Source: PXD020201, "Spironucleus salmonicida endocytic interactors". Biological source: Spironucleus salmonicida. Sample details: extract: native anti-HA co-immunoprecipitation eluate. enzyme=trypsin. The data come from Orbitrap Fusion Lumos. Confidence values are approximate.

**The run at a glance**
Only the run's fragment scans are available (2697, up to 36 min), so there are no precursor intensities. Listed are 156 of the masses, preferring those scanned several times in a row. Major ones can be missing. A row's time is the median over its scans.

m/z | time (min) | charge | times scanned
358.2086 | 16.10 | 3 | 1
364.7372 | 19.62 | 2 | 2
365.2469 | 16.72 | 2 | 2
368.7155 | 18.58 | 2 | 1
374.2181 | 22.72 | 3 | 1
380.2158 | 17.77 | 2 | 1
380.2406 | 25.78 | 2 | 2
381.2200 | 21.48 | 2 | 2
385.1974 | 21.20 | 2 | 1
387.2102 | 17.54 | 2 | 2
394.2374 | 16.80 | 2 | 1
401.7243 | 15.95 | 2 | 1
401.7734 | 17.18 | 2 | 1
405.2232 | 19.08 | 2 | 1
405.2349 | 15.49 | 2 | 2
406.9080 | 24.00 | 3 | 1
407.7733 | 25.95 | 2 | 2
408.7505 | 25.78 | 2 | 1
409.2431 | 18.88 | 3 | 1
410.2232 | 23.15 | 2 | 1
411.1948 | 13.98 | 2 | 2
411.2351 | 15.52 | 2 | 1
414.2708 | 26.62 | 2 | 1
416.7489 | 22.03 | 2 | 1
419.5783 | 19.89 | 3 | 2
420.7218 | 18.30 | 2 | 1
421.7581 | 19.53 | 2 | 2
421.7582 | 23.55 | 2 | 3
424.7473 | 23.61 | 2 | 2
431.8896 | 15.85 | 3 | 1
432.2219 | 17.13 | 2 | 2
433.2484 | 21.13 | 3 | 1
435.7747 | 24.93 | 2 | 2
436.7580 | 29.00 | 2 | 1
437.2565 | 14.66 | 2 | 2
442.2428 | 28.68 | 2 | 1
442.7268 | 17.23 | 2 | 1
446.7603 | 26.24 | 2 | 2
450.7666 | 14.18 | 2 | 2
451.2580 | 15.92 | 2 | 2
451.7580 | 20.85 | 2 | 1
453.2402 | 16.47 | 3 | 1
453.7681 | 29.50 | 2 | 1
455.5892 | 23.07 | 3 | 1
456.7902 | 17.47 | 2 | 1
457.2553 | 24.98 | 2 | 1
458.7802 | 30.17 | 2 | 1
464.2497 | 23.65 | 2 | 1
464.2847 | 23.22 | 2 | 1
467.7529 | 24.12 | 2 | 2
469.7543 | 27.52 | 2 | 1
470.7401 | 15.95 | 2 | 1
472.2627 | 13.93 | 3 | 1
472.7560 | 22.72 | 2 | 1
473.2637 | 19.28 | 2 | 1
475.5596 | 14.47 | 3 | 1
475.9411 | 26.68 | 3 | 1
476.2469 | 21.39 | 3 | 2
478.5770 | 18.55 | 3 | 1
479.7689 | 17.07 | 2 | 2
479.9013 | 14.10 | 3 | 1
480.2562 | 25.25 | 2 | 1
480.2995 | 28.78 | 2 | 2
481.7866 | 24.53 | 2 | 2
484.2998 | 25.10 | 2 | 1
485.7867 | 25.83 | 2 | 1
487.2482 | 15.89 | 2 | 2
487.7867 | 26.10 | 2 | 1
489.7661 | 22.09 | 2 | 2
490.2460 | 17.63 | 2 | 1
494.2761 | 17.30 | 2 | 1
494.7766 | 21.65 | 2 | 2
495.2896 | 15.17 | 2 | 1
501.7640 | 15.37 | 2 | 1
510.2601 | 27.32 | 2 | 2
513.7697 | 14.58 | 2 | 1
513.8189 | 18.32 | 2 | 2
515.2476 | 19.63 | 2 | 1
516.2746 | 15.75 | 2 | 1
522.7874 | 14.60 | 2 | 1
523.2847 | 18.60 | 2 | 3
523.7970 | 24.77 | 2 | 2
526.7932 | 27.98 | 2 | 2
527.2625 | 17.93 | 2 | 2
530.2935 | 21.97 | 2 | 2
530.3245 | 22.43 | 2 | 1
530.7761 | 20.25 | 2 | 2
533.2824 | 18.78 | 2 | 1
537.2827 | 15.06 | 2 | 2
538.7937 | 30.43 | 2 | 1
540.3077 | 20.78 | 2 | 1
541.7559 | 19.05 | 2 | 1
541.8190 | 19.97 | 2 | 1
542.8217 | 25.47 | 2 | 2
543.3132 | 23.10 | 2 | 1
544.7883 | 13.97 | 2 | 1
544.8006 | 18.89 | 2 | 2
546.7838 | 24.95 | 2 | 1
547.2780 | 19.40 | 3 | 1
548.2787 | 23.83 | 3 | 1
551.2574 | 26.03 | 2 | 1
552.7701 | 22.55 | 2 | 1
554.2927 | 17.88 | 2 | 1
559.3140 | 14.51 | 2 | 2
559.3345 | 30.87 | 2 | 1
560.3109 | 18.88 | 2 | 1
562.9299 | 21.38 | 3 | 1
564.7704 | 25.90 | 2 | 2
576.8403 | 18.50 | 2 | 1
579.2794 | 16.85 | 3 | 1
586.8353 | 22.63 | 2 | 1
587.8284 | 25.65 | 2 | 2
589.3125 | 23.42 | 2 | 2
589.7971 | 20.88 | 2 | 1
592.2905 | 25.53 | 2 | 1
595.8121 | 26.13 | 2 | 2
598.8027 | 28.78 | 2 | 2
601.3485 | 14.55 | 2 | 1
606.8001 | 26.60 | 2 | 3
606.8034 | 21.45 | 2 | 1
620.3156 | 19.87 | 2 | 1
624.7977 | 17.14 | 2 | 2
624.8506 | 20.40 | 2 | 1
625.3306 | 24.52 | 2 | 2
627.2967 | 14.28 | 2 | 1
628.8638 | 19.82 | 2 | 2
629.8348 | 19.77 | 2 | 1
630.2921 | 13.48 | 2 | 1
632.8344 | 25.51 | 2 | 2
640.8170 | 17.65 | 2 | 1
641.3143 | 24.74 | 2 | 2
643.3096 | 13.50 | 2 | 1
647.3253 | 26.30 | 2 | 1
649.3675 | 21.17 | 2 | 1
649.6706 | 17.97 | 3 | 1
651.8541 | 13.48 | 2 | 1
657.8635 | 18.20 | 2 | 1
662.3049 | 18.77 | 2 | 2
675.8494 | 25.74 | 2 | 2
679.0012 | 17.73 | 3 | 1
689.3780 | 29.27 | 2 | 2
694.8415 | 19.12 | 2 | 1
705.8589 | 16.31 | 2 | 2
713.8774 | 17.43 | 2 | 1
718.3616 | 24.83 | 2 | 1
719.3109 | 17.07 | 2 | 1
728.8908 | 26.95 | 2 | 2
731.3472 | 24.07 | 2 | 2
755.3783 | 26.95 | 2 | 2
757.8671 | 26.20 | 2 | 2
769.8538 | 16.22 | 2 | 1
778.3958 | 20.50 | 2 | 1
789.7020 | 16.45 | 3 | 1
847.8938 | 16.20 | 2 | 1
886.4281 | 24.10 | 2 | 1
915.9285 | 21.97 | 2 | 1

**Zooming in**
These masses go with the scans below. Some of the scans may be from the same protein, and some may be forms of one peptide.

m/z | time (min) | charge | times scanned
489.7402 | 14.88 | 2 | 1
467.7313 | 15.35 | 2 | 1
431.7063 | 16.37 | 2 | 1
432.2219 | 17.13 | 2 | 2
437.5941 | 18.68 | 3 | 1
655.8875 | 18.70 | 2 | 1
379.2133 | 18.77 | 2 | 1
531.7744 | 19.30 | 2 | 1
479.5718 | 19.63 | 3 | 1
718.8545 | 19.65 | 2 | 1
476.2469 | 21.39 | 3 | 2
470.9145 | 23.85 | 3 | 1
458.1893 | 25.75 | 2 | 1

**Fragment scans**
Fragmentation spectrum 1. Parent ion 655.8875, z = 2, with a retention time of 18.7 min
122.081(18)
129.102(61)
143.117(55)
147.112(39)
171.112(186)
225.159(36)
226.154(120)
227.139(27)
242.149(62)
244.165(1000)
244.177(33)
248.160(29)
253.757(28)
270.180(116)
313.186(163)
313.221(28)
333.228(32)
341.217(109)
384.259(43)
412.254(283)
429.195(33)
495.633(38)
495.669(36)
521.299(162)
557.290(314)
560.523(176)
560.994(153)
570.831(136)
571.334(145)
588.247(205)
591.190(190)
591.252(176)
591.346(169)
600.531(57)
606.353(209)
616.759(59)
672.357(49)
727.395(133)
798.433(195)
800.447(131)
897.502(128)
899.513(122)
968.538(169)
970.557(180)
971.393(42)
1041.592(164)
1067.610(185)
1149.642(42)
Ion assignments: [(147.112, "y1"), (244.165, "y2"), (672.357, "y6"), (800.447, "y7"), (899.513, "y8"), (970.557, "y9"), (1041.592, "y10"), (521.299, "y10²⁺"), (570.831, "y11²⁺"), (606.353, "y12²⁺"), (171.112, "b2"), (270.180, "b3"), (341.217, "b4"), (412.254, "b5"), (897.502, "b9"), (968.538, "b10"), (1067.610, "b11"), (129.102, "y1-H2O"), (226.154, "y2-H2O"), (227.139, "y2-NH3"), (143.117, "a2"), (313.221, "a4"), (384.259, "a5"), (242.149, "AVA internal"), (313.186, "AVAA internal"), (429.195, "EEAV internal"), (571.334, "y11²⁺ 13C")]
Likeliest peptide: VAVAAVKEEAVPK [99%]
Source protein: Cell division protein 48 (SS50377_21829, A0A9P8LYG3)

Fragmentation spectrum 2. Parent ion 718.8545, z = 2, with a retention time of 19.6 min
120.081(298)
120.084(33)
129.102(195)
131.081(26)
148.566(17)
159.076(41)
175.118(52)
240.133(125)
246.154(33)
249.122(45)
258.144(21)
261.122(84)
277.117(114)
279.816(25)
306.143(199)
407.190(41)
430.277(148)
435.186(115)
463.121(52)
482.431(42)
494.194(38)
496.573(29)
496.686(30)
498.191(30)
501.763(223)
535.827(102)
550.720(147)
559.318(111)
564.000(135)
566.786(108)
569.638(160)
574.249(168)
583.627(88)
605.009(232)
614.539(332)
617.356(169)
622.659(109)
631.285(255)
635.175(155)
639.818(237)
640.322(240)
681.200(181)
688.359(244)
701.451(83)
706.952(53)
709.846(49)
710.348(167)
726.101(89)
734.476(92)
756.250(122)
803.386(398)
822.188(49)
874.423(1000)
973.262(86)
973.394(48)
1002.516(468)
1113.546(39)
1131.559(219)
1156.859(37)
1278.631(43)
Ion assignments: [(175.118, "y1"), (246.154, "y2"), (430.277, "y4"), (559.318, "y5"), (688.359, "y6"), (803.386, "y7"), (874.423, "y8"), (1002.516, "y9"), (501.763, "y9²⁺"), (1131.559, "y10"), (1278.631, "y11"), (639.818, "y11²⁺"), (159.076, "b2"), (306.143, "b3"), (435.186, "b4"), (1113.546, "y10-H2O"), (131.081, "a2"), (407.190, "a4"), (709.846, "p-H2O²⁺"), (240.133, "EK-H2O internal"), (249.122, "FE-CO internal"), (258.144, "EK internal"), (277.117, "FE internal"), (120.081, "immonium F"), (640.322, "y11²⁺ 13C")]
Likeliest peptide: SAFEKADEEALAR [99%]
Source protein: Cell division protein 48 (SS50377_21829, A0A9P8LYG3)

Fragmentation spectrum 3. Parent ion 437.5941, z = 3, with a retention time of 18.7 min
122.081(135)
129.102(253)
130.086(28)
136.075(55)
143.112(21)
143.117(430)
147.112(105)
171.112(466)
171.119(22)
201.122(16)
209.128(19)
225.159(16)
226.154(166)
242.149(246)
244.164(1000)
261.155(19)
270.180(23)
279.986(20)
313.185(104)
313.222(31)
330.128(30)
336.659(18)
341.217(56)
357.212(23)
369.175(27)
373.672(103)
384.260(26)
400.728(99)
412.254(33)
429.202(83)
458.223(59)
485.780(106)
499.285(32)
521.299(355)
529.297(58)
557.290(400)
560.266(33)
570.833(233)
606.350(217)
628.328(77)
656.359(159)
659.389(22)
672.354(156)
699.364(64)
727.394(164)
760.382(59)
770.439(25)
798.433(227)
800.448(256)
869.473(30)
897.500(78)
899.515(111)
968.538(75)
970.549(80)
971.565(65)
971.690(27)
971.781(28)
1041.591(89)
Same neutral mass as scan 1, in a different charge state and at about the same time. Shared peaks include scan 1's y6, y7, y8, y9, y10, y10²⁺, y11²⁺ and y12²⁺.
Ion assignments: [(147.112, "y1"), (244.164, "y2"), (672.354, "y6"), (800.448, "y7"), (400.728, "y7²⁺"), (899.515, "y8"), (970.549, "y9"), (485.780, "y9²⁺"), (1041.591, "y10"), (521.299, "y10²⁺"), (570.833, "y11²⁺"), (606.350, "y12²⁺"), (171.112, "b2"), (270.180, "b3"), (341.217, "b4"), (412.254, "b5"), (897.500, "b9"), (968.538, "b10"), (129.102, "y1-H2O"), (130.086, "y1-NH3"), (226.154, "y2-H2O"), (143.117, "a2"), (313.222, "a4"), (384.260, "a5"), (242.149, "AVA internal"), (313.185, "AVAA internal"), (330.128, "EEA internal"), (357.212, "VKE internal"), (458.223, "KEEA internal")]
Likeliest peptide: VAVAAVKEEAVPK [99%]
Source protein: Cell division protein 48 (SS50377_21829, A0A9P8LYG3)

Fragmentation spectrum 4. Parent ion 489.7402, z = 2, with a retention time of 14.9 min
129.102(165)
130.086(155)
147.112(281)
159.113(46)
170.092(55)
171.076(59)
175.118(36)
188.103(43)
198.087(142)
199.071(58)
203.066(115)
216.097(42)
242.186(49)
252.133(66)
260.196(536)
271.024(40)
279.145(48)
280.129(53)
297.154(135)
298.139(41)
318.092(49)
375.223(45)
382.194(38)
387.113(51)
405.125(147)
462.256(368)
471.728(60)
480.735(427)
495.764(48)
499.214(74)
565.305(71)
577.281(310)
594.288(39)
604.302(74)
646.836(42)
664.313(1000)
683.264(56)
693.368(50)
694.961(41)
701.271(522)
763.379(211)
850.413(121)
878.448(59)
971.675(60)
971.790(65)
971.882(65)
Ion assignments: [(147.112, "y1"), (260.196, "y2"), (375.223, "y3"), (462.256, "y4"), (577.281, "y5"), (664.313, "y6"), (763.379, "y7"), (382.194, "y7²⁺"), (850.413, "y8"), (216.097, "b2"), (129.102, "y1-H2O"), (130.086, "y1-NH3"), (242.186, "y2-H2O"), (198.087, "b2-H2O"), (199.071, "b2-NH3"), (297.154, "b3-H2O"), (298.139, "b3-NH3"), (499.214, "b5-H2O"), (701.271, "b7-H2O"), (188.103, "a2"), (480.735, "p-H2O²⁺"), (203.066, "SD internal"), (318.092, "DSD internal"), (405.125, "SDSD internal")]
Likeliest peptide: QSVSDSDLK [99%]
Source protein: Cell division protein 48 (SS50377_21829, A0A9P8LYG3)

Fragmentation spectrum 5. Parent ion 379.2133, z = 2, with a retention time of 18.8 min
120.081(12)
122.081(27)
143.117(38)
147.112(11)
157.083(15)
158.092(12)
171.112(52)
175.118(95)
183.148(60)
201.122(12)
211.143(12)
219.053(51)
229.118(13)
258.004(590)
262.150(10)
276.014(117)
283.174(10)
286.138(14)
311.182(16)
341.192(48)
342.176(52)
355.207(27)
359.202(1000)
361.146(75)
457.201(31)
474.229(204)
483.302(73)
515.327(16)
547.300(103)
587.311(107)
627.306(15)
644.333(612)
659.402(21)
Ion assignments: [(175.118, "y1"), (262.150, "y2"), (359.202, "y3"), (474.229, "y4"), (587.311, "y5"), (644.333, "y6"), (171.112, "b2"), (158.092, "y1-NH3"), (341.192, "y3-H2O"), (342.176, "y3-NH3"), (457.201, "y4-NH3"), (627.306, "y6-NH3"), (143.117, "a2"), (201.122, "ID-CO internal"), (229.118, "ID internal"), (286.138, "GID internal")]
Likeliest peptide: LGIDPSR [99%]
Source protein: Cell division protein 48 (SS50377_21829, A0A9P8LYG3)

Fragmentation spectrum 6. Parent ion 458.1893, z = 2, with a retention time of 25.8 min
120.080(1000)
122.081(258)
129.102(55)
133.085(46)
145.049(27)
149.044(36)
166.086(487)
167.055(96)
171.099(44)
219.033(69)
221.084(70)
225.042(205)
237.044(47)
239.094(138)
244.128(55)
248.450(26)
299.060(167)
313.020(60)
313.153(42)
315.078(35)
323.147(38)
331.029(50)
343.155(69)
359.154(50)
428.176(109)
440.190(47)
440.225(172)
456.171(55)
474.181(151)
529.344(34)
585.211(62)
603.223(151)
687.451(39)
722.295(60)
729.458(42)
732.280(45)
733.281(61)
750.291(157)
Ion assignments: [(166.086, "y1"), (313.153, "y2"), (244.128, "b2"), (359.154, "b3"), (474.181, "b4"), (603.223, "b5"), (750.291, "b6"), (456.171, "b4-H2O"), (585.211, "b5-H2O"), (732.280, "b6-H2O"), (722.295, "a6"), (120.080, "immonium F")]
Likeliest peptide: KDDDEFF [99%]
Source protein: Cell division protein 48 (SS50377_21829, A0A9P8LYG3)

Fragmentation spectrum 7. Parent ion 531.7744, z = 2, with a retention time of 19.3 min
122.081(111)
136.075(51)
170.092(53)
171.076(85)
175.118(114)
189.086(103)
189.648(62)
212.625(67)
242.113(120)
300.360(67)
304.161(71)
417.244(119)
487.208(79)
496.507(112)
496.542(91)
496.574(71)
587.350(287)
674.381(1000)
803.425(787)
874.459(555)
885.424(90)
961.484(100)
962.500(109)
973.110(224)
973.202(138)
Ion assignments: [(175.118, "y1"), (304.161, "y2"), (417.244, "y3"), (587.350, "y5"), (674.381, "y6"), (803.425, "y7"), (874.459, "y8"), (961.484, "y9"), (189.086, "b2"), (171.076, "b2-H2O"), (242.113, "b3-H2O")]
Likeliest peptide: TSAESGILER [99%]
Source protein: Uncharacterized protein (SS50377_24731, A0A9P8LQR8)

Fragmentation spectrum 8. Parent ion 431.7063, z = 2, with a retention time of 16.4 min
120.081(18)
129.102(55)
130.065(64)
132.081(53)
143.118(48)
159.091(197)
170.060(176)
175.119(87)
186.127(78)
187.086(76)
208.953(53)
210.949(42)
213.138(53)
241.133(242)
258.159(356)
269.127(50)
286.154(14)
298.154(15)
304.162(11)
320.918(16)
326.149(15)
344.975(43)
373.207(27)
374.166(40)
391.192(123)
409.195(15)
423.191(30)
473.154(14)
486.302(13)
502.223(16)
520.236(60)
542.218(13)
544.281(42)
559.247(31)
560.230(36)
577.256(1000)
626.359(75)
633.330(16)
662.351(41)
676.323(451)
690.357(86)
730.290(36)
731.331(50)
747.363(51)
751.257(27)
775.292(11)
Ion assignments: [(175.119, "y1"), (304.162, "y2"), (391.192, "y3"), (520.236, "y4"), (577.256, "y5"), (676.323, "y6"), (286.154, "b2"), (559.247, "b5"), (374.166, "y3-NH3"), (502.223, "y4-H2O"), (560.230, "y5-NH3"), (258.159, "a2"), (423.191, "p-NH3²⁺"), (159.091, "immonium W")]
Likeliest peptide: WVGESER [99%]
Source protein: Cell division protein 48 (SS50377_21829, A0A9P8LYG3)

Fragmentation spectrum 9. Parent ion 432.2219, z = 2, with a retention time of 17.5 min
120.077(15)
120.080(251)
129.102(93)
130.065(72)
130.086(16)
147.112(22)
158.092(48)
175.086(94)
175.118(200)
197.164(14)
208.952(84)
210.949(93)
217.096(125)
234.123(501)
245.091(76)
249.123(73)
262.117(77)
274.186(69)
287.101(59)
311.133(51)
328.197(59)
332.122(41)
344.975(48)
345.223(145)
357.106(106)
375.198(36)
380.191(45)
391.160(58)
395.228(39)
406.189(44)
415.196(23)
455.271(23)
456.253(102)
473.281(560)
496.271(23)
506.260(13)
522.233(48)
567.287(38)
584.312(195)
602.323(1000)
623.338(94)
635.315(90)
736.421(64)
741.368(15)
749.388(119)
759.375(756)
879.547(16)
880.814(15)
Ion assignments: [(175.118, "y1"), (274.186, "y2"), (345.223, "y3"), (473.281, "y4"), (602.323, "y5"), (749.388, "y6"), (375.198, "y6²⁺"), (262.117, "b2"), (391.160, "b3"), (158.092, "y1-NH3"), (328.197, "y3-NH3"), (455.271, "y4-H2O"), (456.253, "y4-NH3"), (584.312, "y5-H2O"), (245.091, "b2-NH3"), (234.123, "a2"), (120.080, "immonium F")]
Likeliest peptide: NFEQAVR [99%]
Source protein: Cell division protein 48 (SS50377_21829, A0A9P8LYG3)

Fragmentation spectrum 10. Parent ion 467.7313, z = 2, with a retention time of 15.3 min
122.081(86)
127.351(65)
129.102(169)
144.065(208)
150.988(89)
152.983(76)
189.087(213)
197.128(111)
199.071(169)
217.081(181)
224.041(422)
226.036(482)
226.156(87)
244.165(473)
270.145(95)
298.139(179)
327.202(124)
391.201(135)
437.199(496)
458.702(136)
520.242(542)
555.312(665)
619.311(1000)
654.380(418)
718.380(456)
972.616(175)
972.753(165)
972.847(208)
Ion assignments: [(244.165, "y2"), (391.201, "y3"), (520.242, "y4"), (619.311, "y5"), (718.380, "y6"), (217.081, "b2"), (129.102, "y1-H2O"), (226.156, "y2-H2O"), (327.202, "y3-CH4SO"), (555.312, "y5-CH4SO"), (654.380, "y6-CH4SO"), (199.071, "b2-H2O"), (298.139, "b3-H2O"), (189.087, "a2")]
Likeliest peptide: DTVVEM(ox)PK [99%]
Source protein: Cell division protein 48 (SS50377_21829, A0A9P8LYG3)

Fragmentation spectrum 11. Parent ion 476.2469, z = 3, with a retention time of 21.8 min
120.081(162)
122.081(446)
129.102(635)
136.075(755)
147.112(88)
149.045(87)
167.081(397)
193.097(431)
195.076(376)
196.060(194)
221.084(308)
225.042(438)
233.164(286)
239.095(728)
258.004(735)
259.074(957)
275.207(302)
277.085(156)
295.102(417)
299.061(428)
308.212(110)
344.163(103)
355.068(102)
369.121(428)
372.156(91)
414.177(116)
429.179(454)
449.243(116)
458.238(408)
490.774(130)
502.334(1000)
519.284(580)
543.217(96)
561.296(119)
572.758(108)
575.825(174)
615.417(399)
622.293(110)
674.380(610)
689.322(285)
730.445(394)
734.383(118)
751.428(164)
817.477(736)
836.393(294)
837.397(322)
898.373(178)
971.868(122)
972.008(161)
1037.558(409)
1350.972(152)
Ion assignments: [(147.112, "y1"), (275.207, "y2"), (502.334, "y5"), (615.417, "y6"), (308.212, "y6²⁺"), (730.445, "y7"), (817.477, "y8"), (490.774, "y9²⁺"), (1037.558, "y10"), (519.284, "y10²⁺"), (575.825, "y11²⁺"), (277.085, "b2"), (129.102, "y1-H2O"), (259.074, "b2-H2O"), (372.156, "b3-H2O"), (429.179, "b4-H2O"), (136.075, "immonium Y")]
Likeliest peptide: EM(ox)IGYSDLGGIKK [99%]
Source protein: Cell division protein 48 (SS50377_21829, A0A9P8LYG3)

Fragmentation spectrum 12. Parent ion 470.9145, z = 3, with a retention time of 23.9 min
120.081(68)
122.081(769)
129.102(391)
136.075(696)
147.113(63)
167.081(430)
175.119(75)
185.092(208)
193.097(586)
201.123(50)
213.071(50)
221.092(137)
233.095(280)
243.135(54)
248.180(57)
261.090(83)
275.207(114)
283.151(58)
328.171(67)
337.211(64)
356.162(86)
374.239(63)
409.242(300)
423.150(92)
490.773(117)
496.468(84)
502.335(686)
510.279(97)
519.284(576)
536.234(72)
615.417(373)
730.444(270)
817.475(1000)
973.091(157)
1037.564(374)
Relative to scan 11, the neutral mass is about 16.00 Da lighter. Recurring here: that scan's y2, y5, y6, y7, y8, y9²⁺, y10 and y10²⁺. Moved by the same mass: that scan's b2 to 261.090.
Ion assignments: [(147.113, "y1"), (275.207, "y2"), (502.335, "y5"), (615.417, "y6"), (730.444, "y7"), (817.475, "y8"), (409.242, "y8²⁺"), (490.773, "y9²⁺"), (1037.564, "y10"), (519.284, "y10²⁺"), (261.090, "b2"), (129.102, "y1-H2O"), (510.279, "y10-H2O²⁺"), (356.162, "b3-H2O"), (233.095, "a2"), (193.097, "GY-CO internal"), (221.092, "GY internal"), (423.150, "GYSD internal"), (136.075, "immonium Y")]
Likeliest peptide: EMIGYSDLGGIKK [99%]
Source protein: Cell division protein 48 (SS50377_21829, A0A9P8LYG3)

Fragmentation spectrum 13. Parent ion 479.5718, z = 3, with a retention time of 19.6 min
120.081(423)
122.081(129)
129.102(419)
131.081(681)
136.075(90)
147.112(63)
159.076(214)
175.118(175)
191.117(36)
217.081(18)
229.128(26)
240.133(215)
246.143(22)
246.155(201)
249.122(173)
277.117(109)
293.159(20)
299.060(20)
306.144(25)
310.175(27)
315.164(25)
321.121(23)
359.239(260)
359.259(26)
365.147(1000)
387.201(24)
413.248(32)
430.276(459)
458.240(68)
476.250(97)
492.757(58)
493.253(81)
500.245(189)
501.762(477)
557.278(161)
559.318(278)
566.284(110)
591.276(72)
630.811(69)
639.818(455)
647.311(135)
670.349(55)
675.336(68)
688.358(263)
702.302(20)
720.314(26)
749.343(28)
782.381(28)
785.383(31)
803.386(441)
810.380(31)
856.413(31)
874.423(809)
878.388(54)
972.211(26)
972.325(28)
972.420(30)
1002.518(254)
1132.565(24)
Same neutral mass as scan 2, in a different charge state and at about the same time. The peaks in common include scan 2's y4, y5, y6, y7, y8, y9, y9²⁺ and y11²⁺.
Ion assignments: [(175.118, "y1"), (246.155, "y2"), (359.239, "y3"), (430.276, "y4"), (559.318, "y5"), (688.358, "y6"), (803.386, "y7"), (874.423, "y8"), (1002.518, "y9"), (501.762, "y9²⁺"), (566.284, "y10²⁺"), (639.818, "y11²⁺"), (675.336, "y12²⁺"), (159.076, "b2"), (306.144, "b3"), (749.343, "b7"), (878.388, "b8"), (229.128, "y2-NH3"), (413.248, "y4-NH3"), (670.349, "y6-H2O"), (785.383, "y7-H2O"), (856.413, "y8-H2O"), (492.757, "y9-H2O²⁺"), (493.253, "y9-NH3²⁺"), (557.278, "y10-H2O²⁺"), (630.811, "y11-H2O²⁺"), (131.081, "a2"), (249.122, "FE-CO internal"), (277.117, "FE internal"), (315.164, "KAD internal"), (476.250, "AFEK internal"), (120.081, "immonium F")]
Likeliest peptide: SAFEKADEEALAR [99%]
Source protein: Cell division protein 48 (SS50377_21829, A0A9P8LYG3)

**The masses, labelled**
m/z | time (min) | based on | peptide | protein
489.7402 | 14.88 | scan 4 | QSVSDSDLK | Cell division protein 48 (A0A9P8LYG3)
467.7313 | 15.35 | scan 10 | DTVVEM(ox)PK | Cell division protein 48 (A0A9P8LYG3)
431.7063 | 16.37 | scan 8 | WVGESER | Cell division protein 48 (A0A9P8LYG3)
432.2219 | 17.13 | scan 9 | NFEQAVR | Cell division protein 48 (A0A9P8LYG3)
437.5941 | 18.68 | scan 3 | VAVAAVKEEAVPK | Cell division protein 48 (A0A9P8LYG3)
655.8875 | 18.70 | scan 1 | VAVAAVKEEAVPK | Cell division protein 48 (A0A9P8LYG3)
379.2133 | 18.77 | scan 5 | LGIDPSR | Cell division protein 48 (A0A9P8LYG3)
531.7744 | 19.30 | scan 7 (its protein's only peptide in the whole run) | TSAESGILER | Uncharacterized protein (A0A9P8LQR8) (rests on one peptide)
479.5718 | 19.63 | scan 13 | SAFEKADEEALAR | Cell division protein 48 (A0A9P8LYG3)
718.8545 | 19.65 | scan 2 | SAFEKADEEALAR | Cell division protein 48 (A0A9P8LYG3)
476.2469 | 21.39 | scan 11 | EM(ox)IGYSDLGGIKK | Cell division protein 48 (A0A9P8LYG3)
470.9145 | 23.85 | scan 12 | EMIGYSDLGGIKK | Cell division protein 48 (A0A9P8LYG3)
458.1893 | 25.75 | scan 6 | KDDDEFF | Cell division protein 48 (A0A9P8LYG3)

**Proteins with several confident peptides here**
- Scans 1, 2, 3, 4, 5, 6, 8, 9, 10, 11, 12 and 13: 9 peptides of Cell division protein 48 (SS50377_21829, A0A9P8LYG3). These scans cover residues 204-216, 293-305, 475-482, 515-521, 560-566, 760-766, 770-778, 814-826 and 829-835 of its 835 residues.